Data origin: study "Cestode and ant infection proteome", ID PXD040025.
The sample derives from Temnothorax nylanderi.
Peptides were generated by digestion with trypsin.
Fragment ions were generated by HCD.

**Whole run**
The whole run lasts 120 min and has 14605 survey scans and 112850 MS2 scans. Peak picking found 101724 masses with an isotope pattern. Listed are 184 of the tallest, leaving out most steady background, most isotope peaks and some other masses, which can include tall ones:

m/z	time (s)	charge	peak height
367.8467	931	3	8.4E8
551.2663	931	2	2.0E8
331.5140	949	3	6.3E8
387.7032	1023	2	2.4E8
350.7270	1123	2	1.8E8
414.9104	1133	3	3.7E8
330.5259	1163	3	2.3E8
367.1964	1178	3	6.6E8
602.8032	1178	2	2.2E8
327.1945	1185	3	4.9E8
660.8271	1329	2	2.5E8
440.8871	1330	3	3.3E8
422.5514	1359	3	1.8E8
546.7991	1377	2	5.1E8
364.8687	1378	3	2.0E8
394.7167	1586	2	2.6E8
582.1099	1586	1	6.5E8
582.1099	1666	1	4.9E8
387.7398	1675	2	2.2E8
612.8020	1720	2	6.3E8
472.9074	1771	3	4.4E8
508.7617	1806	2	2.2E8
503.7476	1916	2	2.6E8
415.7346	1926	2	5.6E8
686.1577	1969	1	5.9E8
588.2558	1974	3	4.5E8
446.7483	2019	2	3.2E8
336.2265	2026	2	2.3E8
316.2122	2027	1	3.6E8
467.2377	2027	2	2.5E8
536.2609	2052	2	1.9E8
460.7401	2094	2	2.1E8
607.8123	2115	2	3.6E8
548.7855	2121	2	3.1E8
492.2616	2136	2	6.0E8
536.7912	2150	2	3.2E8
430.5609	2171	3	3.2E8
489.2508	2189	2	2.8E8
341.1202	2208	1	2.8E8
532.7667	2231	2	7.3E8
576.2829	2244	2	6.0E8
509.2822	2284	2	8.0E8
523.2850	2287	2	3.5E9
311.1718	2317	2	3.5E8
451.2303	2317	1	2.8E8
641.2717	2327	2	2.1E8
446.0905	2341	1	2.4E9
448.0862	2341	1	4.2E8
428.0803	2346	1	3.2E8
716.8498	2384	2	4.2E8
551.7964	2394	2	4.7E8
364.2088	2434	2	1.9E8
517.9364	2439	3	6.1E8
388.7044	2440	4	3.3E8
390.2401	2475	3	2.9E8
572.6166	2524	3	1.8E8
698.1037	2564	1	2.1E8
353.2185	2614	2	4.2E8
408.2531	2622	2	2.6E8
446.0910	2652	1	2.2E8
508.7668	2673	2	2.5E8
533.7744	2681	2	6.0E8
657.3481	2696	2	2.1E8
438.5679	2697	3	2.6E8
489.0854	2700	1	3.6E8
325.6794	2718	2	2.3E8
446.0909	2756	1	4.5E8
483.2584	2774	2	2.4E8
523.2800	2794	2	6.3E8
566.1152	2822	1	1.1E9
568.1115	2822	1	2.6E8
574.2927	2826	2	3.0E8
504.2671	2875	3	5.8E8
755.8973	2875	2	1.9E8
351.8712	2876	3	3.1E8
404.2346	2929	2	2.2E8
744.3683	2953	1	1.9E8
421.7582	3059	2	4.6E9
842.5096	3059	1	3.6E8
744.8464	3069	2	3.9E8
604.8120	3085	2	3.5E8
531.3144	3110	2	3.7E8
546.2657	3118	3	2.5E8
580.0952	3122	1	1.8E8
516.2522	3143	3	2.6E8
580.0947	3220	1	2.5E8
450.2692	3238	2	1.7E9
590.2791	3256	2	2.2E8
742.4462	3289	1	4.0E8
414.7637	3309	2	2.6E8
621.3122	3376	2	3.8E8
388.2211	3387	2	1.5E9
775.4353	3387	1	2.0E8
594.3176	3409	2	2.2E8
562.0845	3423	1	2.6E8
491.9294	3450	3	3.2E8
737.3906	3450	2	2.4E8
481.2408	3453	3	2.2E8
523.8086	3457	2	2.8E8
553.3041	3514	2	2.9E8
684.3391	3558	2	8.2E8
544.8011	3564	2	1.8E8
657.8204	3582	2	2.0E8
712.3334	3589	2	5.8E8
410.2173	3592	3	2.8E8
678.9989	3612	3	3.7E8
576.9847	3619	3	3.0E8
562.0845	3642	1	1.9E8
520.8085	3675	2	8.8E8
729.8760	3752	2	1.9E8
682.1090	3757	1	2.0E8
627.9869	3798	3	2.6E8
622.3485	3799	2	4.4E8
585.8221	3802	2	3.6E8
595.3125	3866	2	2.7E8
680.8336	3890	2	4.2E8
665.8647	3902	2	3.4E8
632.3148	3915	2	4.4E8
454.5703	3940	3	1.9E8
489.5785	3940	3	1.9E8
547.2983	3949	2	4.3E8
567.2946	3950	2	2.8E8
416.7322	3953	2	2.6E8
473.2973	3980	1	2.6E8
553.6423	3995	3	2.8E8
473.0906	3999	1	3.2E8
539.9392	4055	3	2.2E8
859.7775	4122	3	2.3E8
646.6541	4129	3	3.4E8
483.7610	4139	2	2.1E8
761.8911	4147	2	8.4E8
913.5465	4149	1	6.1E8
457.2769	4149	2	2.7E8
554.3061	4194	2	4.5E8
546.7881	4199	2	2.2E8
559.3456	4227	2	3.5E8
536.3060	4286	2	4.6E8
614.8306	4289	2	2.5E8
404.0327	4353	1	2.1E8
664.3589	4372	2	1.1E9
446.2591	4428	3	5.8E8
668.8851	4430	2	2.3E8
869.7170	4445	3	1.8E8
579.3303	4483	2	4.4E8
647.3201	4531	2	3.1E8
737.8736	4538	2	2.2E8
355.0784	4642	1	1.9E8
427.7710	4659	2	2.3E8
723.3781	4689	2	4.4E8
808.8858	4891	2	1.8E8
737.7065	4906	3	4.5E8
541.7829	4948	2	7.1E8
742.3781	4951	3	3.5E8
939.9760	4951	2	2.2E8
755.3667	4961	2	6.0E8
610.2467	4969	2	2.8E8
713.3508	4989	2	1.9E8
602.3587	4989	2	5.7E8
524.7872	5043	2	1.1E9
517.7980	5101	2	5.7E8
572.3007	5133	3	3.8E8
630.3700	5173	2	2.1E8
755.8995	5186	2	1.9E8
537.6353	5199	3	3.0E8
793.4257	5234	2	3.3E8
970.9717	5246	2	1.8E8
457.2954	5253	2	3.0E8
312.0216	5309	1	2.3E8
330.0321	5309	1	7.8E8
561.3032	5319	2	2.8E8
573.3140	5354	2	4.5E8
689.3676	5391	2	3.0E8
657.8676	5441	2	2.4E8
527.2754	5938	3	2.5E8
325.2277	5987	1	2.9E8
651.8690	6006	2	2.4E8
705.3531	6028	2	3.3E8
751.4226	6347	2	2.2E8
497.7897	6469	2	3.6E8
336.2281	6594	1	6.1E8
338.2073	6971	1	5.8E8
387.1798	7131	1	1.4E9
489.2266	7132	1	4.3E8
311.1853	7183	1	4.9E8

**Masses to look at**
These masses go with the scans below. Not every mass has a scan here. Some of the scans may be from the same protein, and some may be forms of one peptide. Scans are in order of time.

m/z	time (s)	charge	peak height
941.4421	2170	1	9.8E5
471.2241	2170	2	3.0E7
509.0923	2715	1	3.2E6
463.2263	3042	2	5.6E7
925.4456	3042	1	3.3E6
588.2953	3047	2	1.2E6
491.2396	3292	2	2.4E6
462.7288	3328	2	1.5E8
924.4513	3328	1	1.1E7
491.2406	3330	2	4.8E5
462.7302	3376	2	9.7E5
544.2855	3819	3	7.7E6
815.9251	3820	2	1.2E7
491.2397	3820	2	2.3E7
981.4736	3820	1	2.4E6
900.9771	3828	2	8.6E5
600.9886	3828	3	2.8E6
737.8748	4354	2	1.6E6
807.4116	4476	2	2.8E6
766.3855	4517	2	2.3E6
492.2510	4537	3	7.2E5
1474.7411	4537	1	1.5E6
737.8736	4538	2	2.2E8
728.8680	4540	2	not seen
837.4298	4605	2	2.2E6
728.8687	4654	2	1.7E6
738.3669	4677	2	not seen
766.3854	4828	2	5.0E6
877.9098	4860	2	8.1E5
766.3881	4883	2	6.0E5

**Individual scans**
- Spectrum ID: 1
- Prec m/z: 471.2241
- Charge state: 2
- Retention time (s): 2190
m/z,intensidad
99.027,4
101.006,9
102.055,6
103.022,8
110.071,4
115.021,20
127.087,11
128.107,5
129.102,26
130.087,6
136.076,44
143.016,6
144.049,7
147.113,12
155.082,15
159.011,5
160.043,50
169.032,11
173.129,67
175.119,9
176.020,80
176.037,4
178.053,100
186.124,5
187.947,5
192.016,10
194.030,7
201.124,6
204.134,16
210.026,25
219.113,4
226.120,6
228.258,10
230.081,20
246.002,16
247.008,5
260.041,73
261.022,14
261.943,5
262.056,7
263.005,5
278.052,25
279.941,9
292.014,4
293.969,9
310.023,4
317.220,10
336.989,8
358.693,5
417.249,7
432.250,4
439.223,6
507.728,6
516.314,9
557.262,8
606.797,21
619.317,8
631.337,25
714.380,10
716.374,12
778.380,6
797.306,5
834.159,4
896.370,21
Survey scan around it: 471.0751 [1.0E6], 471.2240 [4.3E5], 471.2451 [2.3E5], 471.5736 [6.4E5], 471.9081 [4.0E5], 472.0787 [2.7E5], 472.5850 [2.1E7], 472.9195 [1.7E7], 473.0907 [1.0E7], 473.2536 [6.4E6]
Annotated peaks: {"102.055": "imm E", "136.076": "imm Y", "175.119": "y1", "417.249": "y3", "439.223": "prec-CH4SO++", "516.314": "y4", "631.337": "y5", "714.380": "y6-CH4SO", "778.380": "y6"}
Peptide candidates:
1. YM[Oxidation]DVIER, 0.90

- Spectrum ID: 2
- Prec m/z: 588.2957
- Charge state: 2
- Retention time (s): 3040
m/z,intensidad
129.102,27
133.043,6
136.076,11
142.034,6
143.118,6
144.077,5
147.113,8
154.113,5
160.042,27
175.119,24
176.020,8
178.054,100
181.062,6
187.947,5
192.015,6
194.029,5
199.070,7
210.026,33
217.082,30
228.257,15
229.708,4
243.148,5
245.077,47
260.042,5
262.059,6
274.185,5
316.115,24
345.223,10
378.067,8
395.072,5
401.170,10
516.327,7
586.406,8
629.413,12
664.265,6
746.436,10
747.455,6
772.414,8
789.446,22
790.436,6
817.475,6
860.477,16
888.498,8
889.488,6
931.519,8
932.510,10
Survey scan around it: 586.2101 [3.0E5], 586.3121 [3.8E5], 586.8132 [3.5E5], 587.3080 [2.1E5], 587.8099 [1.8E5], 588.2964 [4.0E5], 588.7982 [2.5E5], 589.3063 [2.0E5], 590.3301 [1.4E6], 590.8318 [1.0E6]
Annotated peaks: {"133.043": "imm C(cam)", "175.119": "y1", "217.082": "a2", "245.077": "b2", "274.185": "y2", "316.115": "b3", "345.223": "y3", "516.327": "y4", "629.413": "y5", "772.414": "y6-NH3", "789.446": "y6", "860.477": "y7", "931.519": "y8"}
Peptide candidates:
1. DEAAC[Carbamidomethyl]LK[Carbamyl]AVR, 0.90

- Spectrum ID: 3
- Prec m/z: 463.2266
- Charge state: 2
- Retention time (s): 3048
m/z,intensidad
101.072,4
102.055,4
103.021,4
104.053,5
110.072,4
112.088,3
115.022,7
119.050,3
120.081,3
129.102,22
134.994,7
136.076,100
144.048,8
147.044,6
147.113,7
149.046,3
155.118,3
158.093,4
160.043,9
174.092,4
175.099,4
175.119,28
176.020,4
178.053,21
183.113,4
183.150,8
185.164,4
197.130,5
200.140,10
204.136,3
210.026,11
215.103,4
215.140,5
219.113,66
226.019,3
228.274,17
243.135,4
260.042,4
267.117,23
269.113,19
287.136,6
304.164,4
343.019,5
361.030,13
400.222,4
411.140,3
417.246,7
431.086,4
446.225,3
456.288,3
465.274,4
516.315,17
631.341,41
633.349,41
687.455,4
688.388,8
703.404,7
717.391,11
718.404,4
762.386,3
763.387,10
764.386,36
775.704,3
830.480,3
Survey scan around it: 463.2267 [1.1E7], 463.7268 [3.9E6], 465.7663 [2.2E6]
Compared with scan 1, this peptide measures about 16.00 Da lighter. The peaks in common include that scan's y1, y3, y4 and y5. Moved by the same mass: that scan's y6 to 762.386.
Annotated peaks: {"102.055": "imm E", "104.053": "imm M", "112.088": "imm R-NH3", "136.076": "imm Y", "158.093": "y1-NH3", "175.119": "y1", "267.117": "a2", "287.136": "y2-NH3", "304.164": "y2", "400.222": "y3-NH3", "417.246": "y3", "516.315": "y4", "631.341": "y5", "762.386": "y6"}
Peptide candidates:
1. YMDVIER, 0.99

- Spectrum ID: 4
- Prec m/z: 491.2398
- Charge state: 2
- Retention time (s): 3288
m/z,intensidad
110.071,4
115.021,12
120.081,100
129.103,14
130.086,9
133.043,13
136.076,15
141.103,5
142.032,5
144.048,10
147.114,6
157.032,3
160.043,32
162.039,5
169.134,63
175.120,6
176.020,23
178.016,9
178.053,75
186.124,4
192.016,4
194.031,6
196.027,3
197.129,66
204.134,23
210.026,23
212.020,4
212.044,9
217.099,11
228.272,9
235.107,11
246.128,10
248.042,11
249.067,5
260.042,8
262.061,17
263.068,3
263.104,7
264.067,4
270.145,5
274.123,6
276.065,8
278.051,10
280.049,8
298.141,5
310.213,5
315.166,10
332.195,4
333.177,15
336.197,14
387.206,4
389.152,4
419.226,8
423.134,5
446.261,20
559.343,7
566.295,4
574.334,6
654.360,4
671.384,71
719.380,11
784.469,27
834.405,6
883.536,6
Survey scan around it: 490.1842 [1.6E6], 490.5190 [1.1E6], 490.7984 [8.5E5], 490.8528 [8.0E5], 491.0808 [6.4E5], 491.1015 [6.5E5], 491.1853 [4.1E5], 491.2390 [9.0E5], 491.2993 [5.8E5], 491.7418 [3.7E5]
Annotated peaks: {"120.081": "imm F", "129.103": "y1-H2O", "130.086": "y1-NH3", "133.043": "imm C(cam)", "147.114": "y1", "235.107": "a2", "263.104": "b2", "315.166": "y2-H2O", "333.177": "y2", "387.206": "internal-C[Carbamidomethyl]IL", "389.152": "internal-DC[Carbamidomethyl]I", "423.134": "b3", "446.261": "y3", "559.343": "y4", "719.380": "y5", "834.405": "y6"}
Peptide candidates:
1. FDC[Carbamidomethyl]ILE[Carbamidomethyl]K, 0.75

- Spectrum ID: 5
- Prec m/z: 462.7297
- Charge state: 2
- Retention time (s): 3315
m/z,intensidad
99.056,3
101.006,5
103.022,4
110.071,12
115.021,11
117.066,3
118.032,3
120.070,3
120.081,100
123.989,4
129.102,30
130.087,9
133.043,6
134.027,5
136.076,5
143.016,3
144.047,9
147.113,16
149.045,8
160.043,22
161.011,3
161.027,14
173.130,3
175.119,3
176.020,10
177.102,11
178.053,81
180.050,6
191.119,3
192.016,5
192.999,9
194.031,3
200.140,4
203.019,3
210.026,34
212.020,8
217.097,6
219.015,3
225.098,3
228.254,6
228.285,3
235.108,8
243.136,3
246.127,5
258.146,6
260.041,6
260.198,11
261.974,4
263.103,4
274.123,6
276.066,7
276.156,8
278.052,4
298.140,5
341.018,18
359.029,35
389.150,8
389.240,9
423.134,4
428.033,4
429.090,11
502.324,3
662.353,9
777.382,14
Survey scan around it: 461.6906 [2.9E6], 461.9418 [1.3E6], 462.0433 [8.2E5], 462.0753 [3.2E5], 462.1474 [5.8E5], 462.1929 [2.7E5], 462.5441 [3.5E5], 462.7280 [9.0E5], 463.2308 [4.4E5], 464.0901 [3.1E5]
Annotated peaks: {"120.081": "imm F", "129.102": "y1-H2O", "130.087": "y1-NH3", "133.043": "imm C(cam)", "147.113": "y1", "235.108": "a2", "258.146": "y2-H2O", "263.103": "b2", "276.156": "y2", "389.150": "internal-DC[Carbamidomethyl]I", "389.240": "y3", "423.134": "b3", "502.324": "y4", "662.353": "y5", "777.382": "y6"}
Peptide candidates:
1. FDC[Carbamidomethyl]ILEK, 0.99

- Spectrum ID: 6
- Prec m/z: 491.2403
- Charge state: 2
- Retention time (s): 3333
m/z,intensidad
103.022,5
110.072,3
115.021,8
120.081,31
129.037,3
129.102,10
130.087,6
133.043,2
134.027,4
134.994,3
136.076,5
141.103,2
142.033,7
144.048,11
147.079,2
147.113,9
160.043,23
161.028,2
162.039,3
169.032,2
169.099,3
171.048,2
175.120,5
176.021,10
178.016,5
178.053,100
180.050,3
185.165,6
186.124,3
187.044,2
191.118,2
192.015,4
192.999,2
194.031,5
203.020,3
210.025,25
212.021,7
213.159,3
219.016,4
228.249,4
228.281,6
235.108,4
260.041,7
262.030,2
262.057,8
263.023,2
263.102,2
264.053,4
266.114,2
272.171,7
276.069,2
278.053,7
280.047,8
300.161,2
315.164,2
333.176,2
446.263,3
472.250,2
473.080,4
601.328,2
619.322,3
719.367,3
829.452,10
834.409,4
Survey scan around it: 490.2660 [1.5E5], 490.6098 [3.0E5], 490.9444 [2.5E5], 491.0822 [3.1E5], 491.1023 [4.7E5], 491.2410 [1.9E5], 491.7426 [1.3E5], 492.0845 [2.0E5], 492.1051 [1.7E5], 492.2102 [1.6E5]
Relative to scan 5, this peptide measures about 57.02 Da heavier. Shared peaks include scan 5's b2 and y1. Moved by the same mass: that scan's y2 to 333.176, y3 to 446.263, y5 to 719.367, y6 to 834.409.
Annotated peaks: {"120.081": "imm F", "129.102": "y1-H2O", "130.087": "y1-NH3", "133.043": "imm C(cam)", "147.113": "y1", "235.108": "a2", "263.102": "b2", "315.164": "y2-H2O", "333.176": "y2", "446.263": "y3", "719.367": "y5", "834.409": "y6"}
Peptide candidates:
1. FDC[Carbamidomethyl]ILE[Carbamidomethyl]K, 0.70

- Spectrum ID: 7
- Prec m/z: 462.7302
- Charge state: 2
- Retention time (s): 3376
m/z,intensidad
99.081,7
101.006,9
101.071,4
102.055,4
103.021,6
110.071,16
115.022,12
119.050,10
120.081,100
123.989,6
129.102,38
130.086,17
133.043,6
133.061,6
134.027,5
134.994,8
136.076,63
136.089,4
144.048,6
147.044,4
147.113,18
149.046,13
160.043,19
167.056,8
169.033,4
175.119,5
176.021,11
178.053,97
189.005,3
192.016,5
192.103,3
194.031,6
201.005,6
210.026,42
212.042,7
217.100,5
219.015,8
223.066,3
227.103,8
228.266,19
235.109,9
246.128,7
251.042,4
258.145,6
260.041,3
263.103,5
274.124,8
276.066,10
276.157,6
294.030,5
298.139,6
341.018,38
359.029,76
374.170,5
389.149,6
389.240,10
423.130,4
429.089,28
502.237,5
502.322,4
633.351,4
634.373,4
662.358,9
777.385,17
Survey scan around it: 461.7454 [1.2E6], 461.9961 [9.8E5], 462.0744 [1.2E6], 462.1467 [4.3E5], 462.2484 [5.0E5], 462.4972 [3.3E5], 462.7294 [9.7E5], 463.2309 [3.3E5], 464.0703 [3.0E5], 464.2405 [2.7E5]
The same precursor as scan 5. Shared peaks include scan 5's b2, b3, y1, y2, y3, y4, y5 and y6.
Annotated peaks: {"102.055": "imm E", "120.081": "imm F", "129.102": "y1-H2O", "130.086": "y1-NH3", "133.043": "imm C(cam)", "147.113": "y1", "235.109": "a2", "258.145": "y2-H2O", "263.103": "b2", "276.157": "y2", "389.149": "internal-DC[Carbamidomethyl]I", "389.240": "y3", "423.130": "b3", "502.237": "internal-DC[Carbamidomethyl]IL", "502.322": "y4", "662.358": "y5", "777.385": "y6"}
Peptide candidates:
1. FDC[Carbamidomethyl]ILEK, 0.99

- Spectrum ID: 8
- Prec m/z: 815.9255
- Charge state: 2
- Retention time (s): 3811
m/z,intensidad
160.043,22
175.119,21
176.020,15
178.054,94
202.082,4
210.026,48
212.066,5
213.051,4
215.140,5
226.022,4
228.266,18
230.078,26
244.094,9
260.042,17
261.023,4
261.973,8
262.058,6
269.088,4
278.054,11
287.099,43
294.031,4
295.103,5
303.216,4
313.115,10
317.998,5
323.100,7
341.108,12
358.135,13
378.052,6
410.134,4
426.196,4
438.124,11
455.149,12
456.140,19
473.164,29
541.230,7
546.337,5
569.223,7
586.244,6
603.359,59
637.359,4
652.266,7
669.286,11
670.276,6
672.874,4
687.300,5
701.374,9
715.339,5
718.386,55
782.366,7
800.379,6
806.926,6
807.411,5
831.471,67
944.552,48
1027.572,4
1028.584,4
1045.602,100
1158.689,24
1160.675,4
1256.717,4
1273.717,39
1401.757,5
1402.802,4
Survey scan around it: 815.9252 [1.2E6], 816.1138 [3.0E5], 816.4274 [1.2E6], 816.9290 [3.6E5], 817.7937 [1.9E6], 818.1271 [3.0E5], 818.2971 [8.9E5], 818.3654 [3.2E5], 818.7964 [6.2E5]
Annotated peaks: {"175.119": "y1", "202.082": "a2", "212.066": "b2-H2O", "213.051": "b2-NH3", "215.140": "internal-IT", "230.078": "b2", "244.094": "internal-GAD", "269.088": "b3-H2O", "287.099": "b3", "303.216": "y2", "341.108": "b4-NH3", "358.135": "b4", "455.149": "b5-H2O", "456.140": "b5-NH3", "473.164": "b5", "546.337": "y5", "569.223": "b6-NH3", "586.244": "b6", "603.359": "y6", "637.359": "y12++", "669.286": "b7-H2O", "670.276": "b7-NH3", "672.874": "y13++", "687.300": "b7", "718.386": "y7", "782.366": "b8-H2O", "800.379": "b8", "806.926": "prec-H2O++", "807.411": "prec-NH3++", "831.471": "y8", "944.552": "y9", "1028.584": "y10-NH3", "1045.602": "y10", "1158.689": "y11", "1273.717": "y12", "1401.757": "y14"}
Peptide candidates:
1. DNGADITLIDGGSVKR, 0.99

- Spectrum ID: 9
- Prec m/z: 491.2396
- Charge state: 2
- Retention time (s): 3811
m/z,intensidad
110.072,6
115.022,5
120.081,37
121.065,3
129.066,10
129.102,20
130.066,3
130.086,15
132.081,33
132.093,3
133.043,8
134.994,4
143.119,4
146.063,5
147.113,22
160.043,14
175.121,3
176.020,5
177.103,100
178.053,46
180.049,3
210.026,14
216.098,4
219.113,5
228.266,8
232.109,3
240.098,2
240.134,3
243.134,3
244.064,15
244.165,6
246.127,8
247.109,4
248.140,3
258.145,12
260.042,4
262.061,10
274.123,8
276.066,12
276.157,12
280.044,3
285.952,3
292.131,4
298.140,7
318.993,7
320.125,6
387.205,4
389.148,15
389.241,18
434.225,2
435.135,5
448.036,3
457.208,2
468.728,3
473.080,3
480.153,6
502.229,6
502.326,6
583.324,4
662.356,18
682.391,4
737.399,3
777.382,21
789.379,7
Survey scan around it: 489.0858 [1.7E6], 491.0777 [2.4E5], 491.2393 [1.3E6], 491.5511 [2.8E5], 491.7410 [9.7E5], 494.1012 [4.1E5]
Against scan 7, the neutral mass is about 57.02 Da heavier. Recurring here: that scan's y1, y2, y3, y4, y5 and y6. Moved by the same mass: that scan's b2 to 320.125, b3 to 480.153.
Annotated peaks: {"120.081": "imm F", "129.102": "y1-H2O", "130.086": "y1-NH3", "133.043": "imm C(cam)", "147.113": "y1", "177.103": "a1", "243.134": "internal-LE", "246.127": "internal-C[Carbamidomethyl]I-CO", "258.145": "y2-H2O", "274.123": "internal-C[Carbamidomethyl]I", "276.066": "internal-DC[Carbamidomethyl]", "276.157": "y2", "292.131": "a2", "320.125": "b2", "387.205": "internal-C[Carbamidomethyl]IL", "389.148": "internal-DC[Carbamidomethyl]I", "389.241": "y3", "480.153": "b3", "502.326": "y4", "662.356": "y5", "777.382": "y6"}
Peptide candidates:
1. [Carbamidomethyl]-FDC[Carbamidomethyl]ILEK, 0.90

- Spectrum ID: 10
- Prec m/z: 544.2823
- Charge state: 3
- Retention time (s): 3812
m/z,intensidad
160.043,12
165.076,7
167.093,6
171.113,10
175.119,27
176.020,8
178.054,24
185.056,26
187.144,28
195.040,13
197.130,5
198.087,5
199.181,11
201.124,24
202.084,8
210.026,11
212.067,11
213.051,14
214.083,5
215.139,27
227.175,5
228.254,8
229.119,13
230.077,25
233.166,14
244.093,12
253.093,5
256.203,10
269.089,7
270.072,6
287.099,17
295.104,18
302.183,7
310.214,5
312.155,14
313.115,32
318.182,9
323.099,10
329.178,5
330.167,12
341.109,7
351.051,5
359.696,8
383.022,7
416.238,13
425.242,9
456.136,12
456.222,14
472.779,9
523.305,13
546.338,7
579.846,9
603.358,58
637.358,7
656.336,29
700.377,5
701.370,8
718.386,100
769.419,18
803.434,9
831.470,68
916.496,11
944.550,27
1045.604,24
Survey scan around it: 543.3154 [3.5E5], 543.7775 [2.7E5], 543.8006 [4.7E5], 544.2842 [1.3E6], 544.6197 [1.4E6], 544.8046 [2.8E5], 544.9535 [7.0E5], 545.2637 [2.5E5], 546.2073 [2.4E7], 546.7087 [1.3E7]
The same neutral mass as scan 8, at another charge and at about the same time. Shared peaks include that scan's y1, y5, y6, y7, y8, y9, y10 and y12++.
Annotated peaks: {"175.119": "y1", "187.144": "internal-IT-CO", "197.130": "internal-IT-H2O", "199.181": "internal-LI-CO", "201.124": "internal-DI-CO", "202.084": "a2", "212.067": "b2-H2O", "213.051": "b2-NH3", "215.139": "internal-IT", "227.175": "internal-LI", "229.119": "internal-DI", "230.077": "b2", "244.093": "internal-GAD", "269.089": "b3-H2O", "270.072": "b3-NH3", "287.099": "b3", "302.183": "y6++", "312.155": "internal-DIT-H2O", "330.167": "internal-DIT", "341.109": "b4-NH3", "359.696": "y7++", "416.238": "y8++", "456.136": "b5-NH3", "472.779": "y9++", "523.305": "y10++", "546.338": "y5", "579.846": "y11++", "603.358": "y6", "637.358": "y12++", "700.377": "y7-H2O", "718.386": "y7", "831.470": "y8", "944.550": "y9", "1045.604": "y10"}
Peptide candidates:
1. DNGADITLIDGGSVKR, 0.90

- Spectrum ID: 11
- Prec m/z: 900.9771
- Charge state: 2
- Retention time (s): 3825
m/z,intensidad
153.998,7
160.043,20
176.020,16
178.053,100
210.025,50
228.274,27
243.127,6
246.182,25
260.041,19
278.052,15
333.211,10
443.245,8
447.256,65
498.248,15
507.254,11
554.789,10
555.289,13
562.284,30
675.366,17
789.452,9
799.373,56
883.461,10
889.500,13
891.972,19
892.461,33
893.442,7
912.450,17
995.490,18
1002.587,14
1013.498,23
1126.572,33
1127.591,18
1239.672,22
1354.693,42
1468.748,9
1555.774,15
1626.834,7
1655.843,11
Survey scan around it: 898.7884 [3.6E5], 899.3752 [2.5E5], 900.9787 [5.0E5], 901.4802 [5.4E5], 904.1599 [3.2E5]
Annotated peaks: {"246.182": "y2", "333.211": "y3", "447.256": "y5", "498.248": "b10-H2O++", "507.254": "b10++", "554.789": "b11-H2O++", "555.289": "b11-NH3++", "562.284": "y6", "675.366": "y7", "799.373": "b8", "889.500": "y9", "891.972": "prec-H2O++", "892.461": "prec-NH3++", "912.450": "b9", "995.490": "b10-H2O", "1002.587": "y10", "1013.498": "b10", "1126.572": "b11", "1239.672": "b12", "1354.693": "b13", "1468.748": "b15", "1555.774": "b16"}
Peptide candidates:
1. AVRDNGADITLIDGGSVK, 0.90

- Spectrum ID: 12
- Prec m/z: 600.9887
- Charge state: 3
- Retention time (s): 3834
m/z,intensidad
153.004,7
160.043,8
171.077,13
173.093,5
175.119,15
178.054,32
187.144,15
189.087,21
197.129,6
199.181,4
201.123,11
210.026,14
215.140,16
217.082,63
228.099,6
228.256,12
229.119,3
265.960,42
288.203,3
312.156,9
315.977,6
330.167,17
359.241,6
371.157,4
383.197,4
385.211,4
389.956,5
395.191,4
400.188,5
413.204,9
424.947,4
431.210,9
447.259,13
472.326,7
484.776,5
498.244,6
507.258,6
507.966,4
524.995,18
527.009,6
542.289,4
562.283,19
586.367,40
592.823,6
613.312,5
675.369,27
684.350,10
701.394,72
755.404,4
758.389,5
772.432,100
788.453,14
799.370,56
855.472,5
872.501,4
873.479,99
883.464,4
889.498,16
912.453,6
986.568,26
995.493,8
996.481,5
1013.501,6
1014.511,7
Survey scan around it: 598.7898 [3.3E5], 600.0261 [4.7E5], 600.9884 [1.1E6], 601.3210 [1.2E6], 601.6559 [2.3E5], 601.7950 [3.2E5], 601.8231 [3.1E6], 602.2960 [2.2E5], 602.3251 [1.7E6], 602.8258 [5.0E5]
Same neutral mass as scan 11, in a different charge state and at about the same time. Shared peaks include that scan's b8, b9, b10, b10++, y5, y6, y7 and y9.
Annotated peaks: {"312.156": "internal-DIT-H2O", "330.167": "internal-DIT", "400.188": "b8++", "447.259": "y5", "498.244": "b10-H2O++", "507.258": "b10++", "562.283": "y6", "613.312": "b6", "675.369": "y7", "684.350": "b7", "788.453": "y8", "799.370": "b8", "889.498": "y9", "912.453": "b9", "995.493": "b10-H2O", "996.481": "b10-NH3", "1013.501": "b10", "1014.511": "b10 isotope"}
Peptide candidates:
1. AVRDNGADITLIDGGSVK, 0.90

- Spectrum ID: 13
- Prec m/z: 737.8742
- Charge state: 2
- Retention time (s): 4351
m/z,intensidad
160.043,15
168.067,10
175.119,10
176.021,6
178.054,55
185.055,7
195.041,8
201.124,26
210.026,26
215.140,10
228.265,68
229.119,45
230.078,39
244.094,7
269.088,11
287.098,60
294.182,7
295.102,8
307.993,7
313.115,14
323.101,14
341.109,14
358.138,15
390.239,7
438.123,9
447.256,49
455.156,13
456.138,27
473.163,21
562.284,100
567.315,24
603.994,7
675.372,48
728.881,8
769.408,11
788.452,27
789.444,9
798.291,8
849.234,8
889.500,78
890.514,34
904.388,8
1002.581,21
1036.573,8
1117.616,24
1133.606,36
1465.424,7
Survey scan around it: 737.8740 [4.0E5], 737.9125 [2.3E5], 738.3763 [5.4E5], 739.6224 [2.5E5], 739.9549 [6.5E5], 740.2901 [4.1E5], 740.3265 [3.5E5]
Against scan 10, the neutral mass is about 156.09 Da lighter. Shared peaks include scan 10's b2 and b3. Moved by the same mass: scan 10's y5 to 390.239 (y4 here), y6 to 447.256 (y5 here), y7 to 562.284 (y6 here), y8 to 675.372 (y7 here), y9 to 788.452 (y8 here).
Annotated peaks: {"201.124": "internal-DI-CO", "215.140": "internal-IT", "229.119": "internal-DI", "230.078": "b2", "244.094": "internal-GAD", "269.088": "b3-H2O", "287.098": "b3", "341.109": "b4-NH3", "358.138": "b4", "390.239": "y4", "447.256": "y5", "455.156": "b5-H2O", "456.138": "b5-NH3", "473.163": "b5", "562.284": "y6", "675.372": "y7", "788.452": "y8", "889.500": "y9", "1002.581": "y10", "1117.616": "y11"}
Peptide candidates:
1. DNGADITLIDGGSVK, 0.99

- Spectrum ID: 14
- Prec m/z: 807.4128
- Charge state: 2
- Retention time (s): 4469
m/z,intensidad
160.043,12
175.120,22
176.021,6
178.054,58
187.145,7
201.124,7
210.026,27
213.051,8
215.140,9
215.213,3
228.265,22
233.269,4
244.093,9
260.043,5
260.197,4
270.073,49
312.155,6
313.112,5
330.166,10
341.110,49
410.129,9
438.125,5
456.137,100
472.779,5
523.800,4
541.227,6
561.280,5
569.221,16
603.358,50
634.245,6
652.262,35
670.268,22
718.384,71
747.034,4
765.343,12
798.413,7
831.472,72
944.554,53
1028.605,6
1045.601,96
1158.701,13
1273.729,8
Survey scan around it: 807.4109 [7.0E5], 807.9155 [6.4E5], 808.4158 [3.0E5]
Against scan 10, the neutral mass is about 17.01 Da lighter. The peaks in common include scan 10's y1, y6, y7, y8, y9, y9++ and y10.
Annotated peaks: {"175.120": "y1", "187.145": "internal-IT-CO", "213.051": "b2", "215.140": "internal-IT", "244.093": "internal-GAD", "270.073": "b3", "312.155": "internal-DIT-H2O", "313.112": "a4", "330.166": "internal-DIT", "341.110": "b4", "438.125": "b5-H2O", "456.137": "b5", "472.779": "y9++", "541.227": "a6", "569.221": "b6", "603.358": "y6", "652.262": "b7-H2O", "670.268": "b7", "718.384": "y7", "765.343": "b8-H2O", "798.413": "prec-H2O++", "831.472": "y8", "944.554": "y9", "1045.601": "y10"}
Peptide candidates:
1. DN[Ammonia-loss]GADITLIDGGSVKR, 0.70

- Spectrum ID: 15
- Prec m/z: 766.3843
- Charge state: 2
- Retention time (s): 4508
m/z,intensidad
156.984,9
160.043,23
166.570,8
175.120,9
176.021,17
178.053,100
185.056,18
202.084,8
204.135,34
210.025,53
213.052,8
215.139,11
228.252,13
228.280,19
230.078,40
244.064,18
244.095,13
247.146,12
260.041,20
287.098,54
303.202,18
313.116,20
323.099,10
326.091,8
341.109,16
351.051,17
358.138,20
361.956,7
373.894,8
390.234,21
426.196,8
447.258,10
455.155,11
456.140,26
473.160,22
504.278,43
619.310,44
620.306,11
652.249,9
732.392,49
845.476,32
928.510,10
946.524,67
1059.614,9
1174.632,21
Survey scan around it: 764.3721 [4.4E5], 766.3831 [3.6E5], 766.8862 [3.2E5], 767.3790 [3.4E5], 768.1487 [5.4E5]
Annotated peaks: -
Peptide candidates: not identified

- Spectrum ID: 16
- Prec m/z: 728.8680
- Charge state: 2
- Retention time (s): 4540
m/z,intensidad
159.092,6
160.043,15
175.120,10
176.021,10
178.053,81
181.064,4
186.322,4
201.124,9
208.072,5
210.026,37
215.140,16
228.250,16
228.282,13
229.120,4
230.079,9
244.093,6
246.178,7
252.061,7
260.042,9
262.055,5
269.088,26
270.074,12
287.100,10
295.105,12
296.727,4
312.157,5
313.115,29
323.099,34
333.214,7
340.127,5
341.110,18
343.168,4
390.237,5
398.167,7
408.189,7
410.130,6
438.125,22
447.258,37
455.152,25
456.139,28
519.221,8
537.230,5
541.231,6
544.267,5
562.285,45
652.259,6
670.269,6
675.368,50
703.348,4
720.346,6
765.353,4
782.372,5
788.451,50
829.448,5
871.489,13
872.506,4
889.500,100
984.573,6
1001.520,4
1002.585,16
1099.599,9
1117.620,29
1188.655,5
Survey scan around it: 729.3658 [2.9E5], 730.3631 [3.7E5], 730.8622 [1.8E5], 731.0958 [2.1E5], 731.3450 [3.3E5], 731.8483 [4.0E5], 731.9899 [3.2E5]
Annotated peaks: {"201.124": "internal-DI-CO", "215.140": "internal-IT", "229.120": "internal-DI", "230.079": "internal-DGG", "244.093": "internal-GAD", "246.178": "y2", "252.061": "b3-NH3", "269.088": "b3", "323.099": "b4-NH3", "333.214": "y3", "340.127": "b4", "390.237": "y4", "438.125": "b5-NH3", "447.258": "y5", "455.152": "b5", "544.267": "y6-H2O", "562.285": "y6", "652.259": "b7-NH3", "675.368": "y7", "720.346": "prec-NH3++", "765.353": "b8-NH3", "782.372": "b8", "788.451": "y8", "871.489": "y9-H2O", "889.500": "y9", "984.573": "y10-H2O", "1002.585": "y10", "1099.599": "y11-H2O", "1117.620": "y11", "1188.655": "y12"}
Peptide candidates:
1. D[Dehydrated]NGADITLIDGGSVK, 0.50
2. DNGAD[Dehydrated]ITLIDGGSVK, 0.20
The site of the modification is ambiguous.

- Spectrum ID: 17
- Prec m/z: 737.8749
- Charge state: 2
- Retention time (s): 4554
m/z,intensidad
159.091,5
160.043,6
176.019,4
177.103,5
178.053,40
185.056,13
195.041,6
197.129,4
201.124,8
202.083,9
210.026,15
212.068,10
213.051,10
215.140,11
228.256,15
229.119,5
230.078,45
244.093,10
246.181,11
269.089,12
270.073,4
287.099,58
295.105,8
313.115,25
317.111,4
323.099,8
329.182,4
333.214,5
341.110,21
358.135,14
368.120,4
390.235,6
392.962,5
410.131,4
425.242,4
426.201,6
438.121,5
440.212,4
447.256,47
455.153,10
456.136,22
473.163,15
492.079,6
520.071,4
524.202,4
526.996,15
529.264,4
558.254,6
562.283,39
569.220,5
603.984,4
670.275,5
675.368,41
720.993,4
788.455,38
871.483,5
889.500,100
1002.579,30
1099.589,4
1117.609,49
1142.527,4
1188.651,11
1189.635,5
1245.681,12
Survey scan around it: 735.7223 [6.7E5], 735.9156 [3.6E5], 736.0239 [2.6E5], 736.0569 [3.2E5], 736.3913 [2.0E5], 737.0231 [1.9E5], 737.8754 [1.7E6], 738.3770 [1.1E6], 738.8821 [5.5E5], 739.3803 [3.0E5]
The same precursor as scan 13, but 3 min later. Recurring here: that scan's y4, y5, y6, y7, y8, y9, y10 and y11.
Annotated peaks: {"197.129": "internal-IT-H2O", "201.124": "internal-DI-CO", "202.083": "a2", "212.068": "b2-H2O", "213.051": "b2-NH3", "215.140": "internal-IT", "229.119": "internal-DI", "230.078": "b2", "244.093": "internal-GAD", "246.181": "y2", "269.089": "b3-H2O", "270.073": "b3-NH3", "287.099": "b3", "317.111": "internal-DGGS", "329.182": "y7-H2O++", "333.214": "y3", "341.110": "b4-NH3", "358.135": "b4", "390.235": "y4", "447.256": "y5", "455.153": "b5-H2O", "456.136": "b5-NH3", "473.163": "b5", "562.283": "y6", "569.220": "b6-NH3", "670.275": "b7-NH3", "675.368": "y7", "788.455": "y8", "871.483": "y9-H2O", "889.500": "y9", "1002.579": "y10", "1099.589": "y11-H2O", "1117.609": "y11", "1142.527": "b12", "1188.651": "y12", "1245.681": "y13"}
Peptide candidates:
1. DNGADITLIDGGSVK, 0.98

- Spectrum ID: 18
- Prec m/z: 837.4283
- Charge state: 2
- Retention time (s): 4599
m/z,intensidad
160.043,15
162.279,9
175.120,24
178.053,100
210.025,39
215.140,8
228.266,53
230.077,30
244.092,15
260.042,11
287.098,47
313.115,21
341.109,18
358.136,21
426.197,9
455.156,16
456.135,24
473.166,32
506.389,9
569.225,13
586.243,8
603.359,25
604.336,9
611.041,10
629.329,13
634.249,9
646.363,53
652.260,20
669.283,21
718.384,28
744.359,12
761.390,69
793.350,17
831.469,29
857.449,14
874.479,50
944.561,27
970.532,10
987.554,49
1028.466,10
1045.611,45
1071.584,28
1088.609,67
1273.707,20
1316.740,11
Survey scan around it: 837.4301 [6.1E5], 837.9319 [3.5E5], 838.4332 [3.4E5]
Relative to scan 8, this peptide measures about 43.01 Da heavier. Recurring here: scan 8's b2, b3, b4, b5, b6 and y1. Shifted by that mass: scan 8's y6 to 646.363, y7 to 761.390, y8 to 874.479, y9 to 987.554, y10 to 1088.609.
Annotated peaks: {"175.120": "y1", "215.140": "internal-IT", "230.077": "b2", "244.092": "internal-GAD", "287.098": "b3", "341.109": "b4-NH3", "358.136": "b4", "455.156": "b5-H2O", "456.135": "b5-NH3", "473.166": "b5", "569.225": "b6-NH3", "586.243": "b6", "629.329": "y6-NH3", "646.363": "y6", "669.283": "b7-H2O", "744.359": "y7-NH3", "761.390": "y7", "857.449": "y8-NH3", "874.479": "y8", "970.532": "y9-NH3", "987.554": "y9", "1071.584": "y10-NH3", "1088.609": "y10"}
Peptide candidates:
1. DNGADITLIDGGSVK[Carbamyl]R, 0.85

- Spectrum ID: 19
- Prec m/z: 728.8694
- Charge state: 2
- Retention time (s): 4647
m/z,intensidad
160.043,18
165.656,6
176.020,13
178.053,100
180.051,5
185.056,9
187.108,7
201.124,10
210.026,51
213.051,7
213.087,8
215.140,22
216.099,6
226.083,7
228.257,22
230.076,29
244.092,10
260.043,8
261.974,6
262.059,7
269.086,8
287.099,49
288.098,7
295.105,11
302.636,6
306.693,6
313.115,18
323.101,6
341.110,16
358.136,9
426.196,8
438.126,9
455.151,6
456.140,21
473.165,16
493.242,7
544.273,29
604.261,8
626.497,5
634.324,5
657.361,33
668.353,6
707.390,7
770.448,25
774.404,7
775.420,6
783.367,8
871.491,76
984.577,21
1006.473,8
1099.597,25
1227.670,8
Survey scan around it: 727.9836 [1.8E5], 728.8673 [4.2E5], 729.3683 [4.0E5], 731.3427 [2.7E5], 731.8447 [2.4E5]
Annotated peaks: {"187.108": "internal-SV", "213.051": "b2-NH3", "215.140": "internal-IT", "230.076": "b2", "244.092": "internal-GAD", "269.086": "b3-H2O", "287.099": "b3", "341.110": "b4-NH3", "358.136": "b4", "455.151": "b5-H2O", "456.140": "b5-NH3", "473.165": "b5", "544.273": "y6", "657.361": "y7", "770.448": "y8", "783.367": "b8-NH3", "871.491": "y9", "984.577": "y10", "1099.597": "y11", "1227.670": "y13"}
Peptide candidates:
1. DNGADITLID[Dehydrated]GGSVK, 0.45
2. DNGADITLIDGGS[Dehydrated]VK, 0.40
The site of the modification is ambiguous.

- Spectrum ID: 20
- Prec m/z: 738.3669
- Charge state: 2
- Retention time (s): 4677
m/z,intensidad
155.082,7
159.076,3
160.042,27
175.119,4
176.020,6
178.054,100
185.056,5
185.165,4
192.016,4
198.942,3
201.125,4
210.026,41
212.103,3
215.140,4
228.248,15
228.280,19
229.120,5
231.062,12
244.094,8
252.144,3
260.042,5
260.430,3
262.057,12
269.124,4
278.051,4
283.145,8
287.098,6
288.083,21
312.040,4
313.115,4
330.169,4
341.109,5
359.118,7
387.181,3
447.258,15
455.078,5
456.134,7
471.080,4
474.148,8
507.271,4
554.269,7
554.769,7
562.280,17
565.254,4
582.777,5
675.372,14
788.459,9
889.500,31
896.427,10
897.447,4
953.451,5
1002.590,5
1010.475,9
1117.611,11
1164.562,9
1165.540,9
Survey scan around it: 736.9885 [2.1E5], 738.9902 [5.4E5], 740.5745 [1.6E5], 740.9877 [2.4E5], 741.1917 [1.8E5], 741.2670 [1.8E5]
Compared with scan 17, the neutral mass is about 0.98 Da heavier. The peaks in common include scan 17's y5, y6, y7, y8, y9, y10 and y11. Moved by the same mass: that scan's b2 to 231.062, b3 to 288.083, b4 to 359.118, b5 to 474.148.
Annotated peaks: {"231.062": "b2", "244.094": "internal-N[Deamidated]GA", "288.083": "b3", "330.169": "internal-DIT", "341.109": "b4-H2O", "359.118": "b4", "447.258": "y5", "456.134": "b5-H2O", "474.148": "b5", "562.280": "y6", "675.372": "y7", "788.459": "y8", "889.500": "y9", "1002.590": "y10", "1117.611": "y11"}
Peptide candidates:
1. DN[Deamidated]GADITLIDGGSVK, 0.98

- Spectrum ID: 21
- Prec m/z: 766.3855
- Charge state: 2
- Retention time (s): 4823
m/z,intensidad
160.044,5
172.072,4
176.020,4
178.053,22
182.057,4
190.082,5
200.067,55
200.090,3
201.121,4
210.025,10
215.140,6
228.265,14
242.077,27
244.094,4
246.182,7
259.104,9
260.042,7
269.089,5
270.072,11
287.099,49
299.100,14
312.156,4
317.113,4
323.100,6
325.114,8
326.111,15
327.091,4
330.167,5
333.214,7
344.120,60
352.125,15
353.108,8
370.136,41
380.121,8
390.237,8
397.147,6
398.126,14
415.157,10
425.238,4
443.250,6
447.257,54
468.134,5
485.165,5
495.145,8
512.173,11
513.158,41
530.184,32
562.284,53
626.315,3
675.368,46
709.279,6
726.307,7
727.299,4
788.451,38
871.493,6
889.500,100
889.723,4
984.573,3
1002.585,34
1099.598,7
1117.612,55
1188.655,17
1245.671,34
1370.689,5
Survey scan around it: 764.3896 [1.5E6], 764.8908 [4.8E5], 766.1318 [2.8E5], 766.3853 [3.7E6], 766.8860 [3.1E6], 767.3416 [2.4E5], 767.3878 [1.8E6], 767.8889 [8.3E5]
Compared with scan 17, this peptide measures about 57.02 Da heavier. The peaks in common include scan 17's y6, y7, y8, y9, y10, y11, y12 and y13. Moved by the same mass: scan 17's b2 to 287.099, b3 to 344.120, b4 to 415.157, b5 to 530.184.
Annotated peaks: {"172.072": "internal-NG", "215.140": "internal-IT", "244.094": "internal-GAD", "246.182": "y2", "259.104": "a2", "269.089": "b2-H2O", "270.072": "b2-NH3", "287.099": "b2", "312.156": "internal-DIT-H2O", "326.111": "b3-H2O", "327.091": "b3-NH3", "330.167": "internal-DIT", "333.214": "y3", "344.120": "b3", "390.237": "y4", "397.147": "b4-H2O", "415.157": "b4", "443.250": "internal-DITL", "447.257": "y5", "512.173": "b5-H2O", "513.158": "b5-NH3", "530.184": "b5", "562.284": "y6", "675.368": "y7", "726.307": "b7-H2O", "788.451": "y8", "871.493": "y9-H2O", "889.500": "y9", "984.573": "y10-H2O", "1002.585": "y10", "1099.598": "y11-H2O", "1117.612": "y11", "1188.655": "y12", "1245.671": "y13"}
Peptide candidates:
1. D[Carbamidomethyl]NGADITLIDGGSVK, 0.55

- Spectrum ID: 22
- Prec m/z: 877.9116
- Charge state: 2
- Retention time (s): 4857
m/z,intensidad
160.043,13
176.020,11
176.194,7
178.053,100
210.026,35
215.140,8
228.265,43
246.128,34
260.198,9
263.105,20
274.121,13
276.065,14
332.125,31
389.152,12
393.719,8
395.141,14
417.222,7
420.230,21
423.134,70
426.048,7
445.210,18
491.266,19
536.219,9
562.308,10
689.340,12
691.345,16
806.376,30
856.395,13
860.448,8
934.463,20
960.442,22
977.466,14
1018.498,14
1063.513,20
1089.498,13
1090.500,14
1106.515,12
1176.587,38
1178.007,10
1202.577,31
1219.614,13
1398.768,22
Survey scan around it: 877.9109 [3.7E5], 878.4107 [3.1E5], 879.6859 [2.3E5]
Compared with scan 7, this peptide measures about 830.36 Da heavier. Recurring here: scan 7's b2 and b3. Shifted by that mass: that scan's y1 to 977.466 (y8 here), y2 to 1106.515 (y9 here), y3 to 1219.614 (y10 here).
Annotated peaks: {"260.198": "y2", "263.105": "b2", "389.152": "internal-DC[Carbamidomethyl]I", "395.141": "a3", "420.230": "y3", "423.134": "b3", "491.266": "y4", "536.219": "b4", "562.308": "y5", "691.345": "y6", "806.376": "y7", "960.442": "y8-NH3", "977.466": "y8", "1089.498": "y9-NH3", "1090.500": "y9-NH3 isotope", "1106.515": "y9", "1202.577": "y10-NH3", "1219.614": "y10"}
Peptide candidates:
1. FDC[Carbamidomethyl]ILEK[Carbamyl]DEAAC[Carbamidomethyl]LK, 0.90

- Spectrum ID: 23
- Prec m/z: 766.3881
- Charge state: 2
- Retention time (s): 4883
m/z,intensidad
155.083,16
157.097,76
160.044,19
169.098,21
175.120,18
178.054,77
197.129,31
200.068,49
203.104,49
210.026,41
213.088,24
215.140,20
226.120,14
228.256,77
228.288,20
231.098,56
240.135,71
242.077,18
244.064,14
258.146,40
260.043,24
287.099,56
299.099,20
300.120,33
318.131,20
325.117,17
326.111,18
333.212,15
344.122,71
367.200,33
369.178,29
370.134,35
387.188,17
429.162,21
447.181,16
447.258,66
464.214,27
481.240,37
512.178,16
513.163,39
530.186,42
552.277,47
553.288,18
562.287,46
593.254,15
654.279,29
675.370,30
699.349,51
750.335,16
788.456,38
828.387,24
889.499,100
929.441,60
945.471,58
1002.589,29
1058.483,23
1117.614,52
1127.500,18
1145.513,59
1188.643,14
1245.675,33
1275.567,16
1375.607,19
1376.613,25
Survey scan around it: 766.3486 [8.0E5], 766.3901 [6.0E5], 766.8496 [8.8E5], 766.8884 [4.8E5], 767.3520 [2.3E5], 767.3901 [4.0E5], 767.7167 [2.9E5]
Annotated peaks: {"287.099": "b2", "326.111": "b3-H2O", "333.212": "y3", "344.122": "b3", "447.258": "y5", "512.178": "b5-H2O", "513.163": "b5-NH3", "530.186": "b5", "562.287": "y6", "675.370": "y7", "788.456": "y8", "889.499": "y9", "1002.589": "y10", "1117.614": "y11", "1188.643": "y12", "1245.675": "y13"}
Peptide candidates:
1. [Carbamidomethyl]-DNGADITLIDGGSVK, 0.40
2. D[Carbamidomethyl]NGADITLIDGGSVK, 0.30
The site of the modification is ambiguous.

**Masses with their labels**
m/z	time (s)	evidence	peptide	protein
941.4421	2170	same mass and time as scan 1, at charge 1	YM[Oxidation]DVIER	Transferrin (A0A4S2KKH7)
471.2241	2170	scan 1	YM[Oxidation]DVIER	Transferrin (A0A4S2KKH7)
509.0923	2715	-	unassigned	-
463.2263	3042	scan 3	YMDVIER	Transferrin (A0A4S2KKH7)
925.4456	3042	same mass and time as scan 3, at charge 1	YMDVIER	Transferrin (A0A4S2KKH7)
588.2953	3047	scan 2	DEAAC[Carbamidomethyl]LK[Carbamyl]AVR	Transferrin (A0A4S2KKH7)
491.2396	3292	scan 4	FDC[Carbamidomethyl]ILE[Carbamidomethyl]K (uncertain)	Transferrin (A0A4S2KKH7), if the peptide is right
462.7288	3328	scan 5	FDC[Carbamidomethyl]ILEK	Transferrin (A0A4S2KKH7)
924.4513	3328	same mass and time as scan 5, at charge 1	FDC[Carbamidomethyl]ILEK	Transferrin (A0A4S2KKH7)
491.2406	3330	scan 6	FDC[Carbamidomethyl]ILE[Carbamidomethyl]K (uncertain)	Transferrin (A0A4S2KKH7), if the peptide is right
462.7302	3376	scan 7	FDC[Carbamidomethyl]ILEK	Transferrin (A0A4S2KKH7)
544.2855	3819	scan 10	DNGADITLIDGGSVKR	Transferrin (A0A4S2KKH7)
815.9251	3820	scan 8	DNGADITLIDGGSVKR	Transferrin (A0A4S2KKH7)
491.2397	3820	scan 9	[Carbamidomethyl]-FDC[Carbamidomethyl]ILEK	Transferrin (A0A4S2KKH7)
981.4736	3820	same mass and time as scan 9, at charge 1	[Carbamidomethyl]-FDC[Carbamidomethyl]ILEK	Transferrin (A0A4S2KKH7)
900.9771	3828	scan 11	AVRDNGADITLIDGGSVK	Transferrin (A0A4S2KKH7)
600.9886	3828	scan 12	AVRDNGADITLIDGGSVK	Transferrin (A0A4S2KKH7)
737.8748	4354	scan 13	DNGADITLIDGGSVK	Transferrin (A0A4S2KKH7)
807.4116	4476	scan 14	DN[Ammonia-loss]GADITLIDGGSVKR (uncertain)	Transferrin (A0A4S2KKH7), if the peptide is right
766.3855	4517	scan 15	unassigned	-
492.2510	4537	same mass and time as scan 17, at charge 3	DNGADITLIDGGSVK	Transferrin (A0A4S2KKH7)
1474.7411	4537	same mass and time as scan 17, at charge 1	DNGADITLIDGGSVK	Transferrin (A0A4S2KKH7)
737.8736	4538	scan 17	DNGADITLIDGGSVK	Transferrin (A0A4S2KKH7)
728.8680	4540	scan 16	D[Dehydrated]NGADITLIDGGSVK (only a guess)	Transferrin (A0A4S2KKH7), if the peptide is right
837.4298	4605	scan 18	DNGADITLIDGGSVK[Carbamyl]R	Transferrin (A0A4S2KKH7)
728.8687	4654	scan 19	DNGADITLID[Dehydrated]GGSVK (site uncertain)	Transferrin (A0A4S2KKH7)
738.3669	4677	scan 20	DN[Deamidated]GADITLIDGGSVK	Transferrin (A0A4S2KKH7)
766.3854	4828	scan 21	D[Carbamidomethyl]NGADITLIDGGSVK (uncertain)	Transferrin (A0A4S2KKH7), if the peptide is right
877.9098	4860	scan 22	FDC[Carbamidomethyl]ILEK[Carbamyl]DEAAC[Carbamidomethyl]LK	Transferrin (A0A4S2KKH7)
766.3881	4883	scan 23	[Carbamidomethyl]-DNGADITLIDGGSVK (only a guess)	Transferrin (A0A4S2KKH7), if the peptide is right

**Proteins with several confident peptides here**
- Scans 1, 2, 3, 5, 7, 8, 9, 10, 11, 12, 13, 17, 18, 19, 20 and 22: 7 peptides of Transferrin (DBV15_00836, A0A4S2KKH7, Temnothorax longispinosus). These scans cover residues 364-370 and 408-440 of its 711 residues. Scans 4, 6, 14, 16, 21 and 23 may belong here too.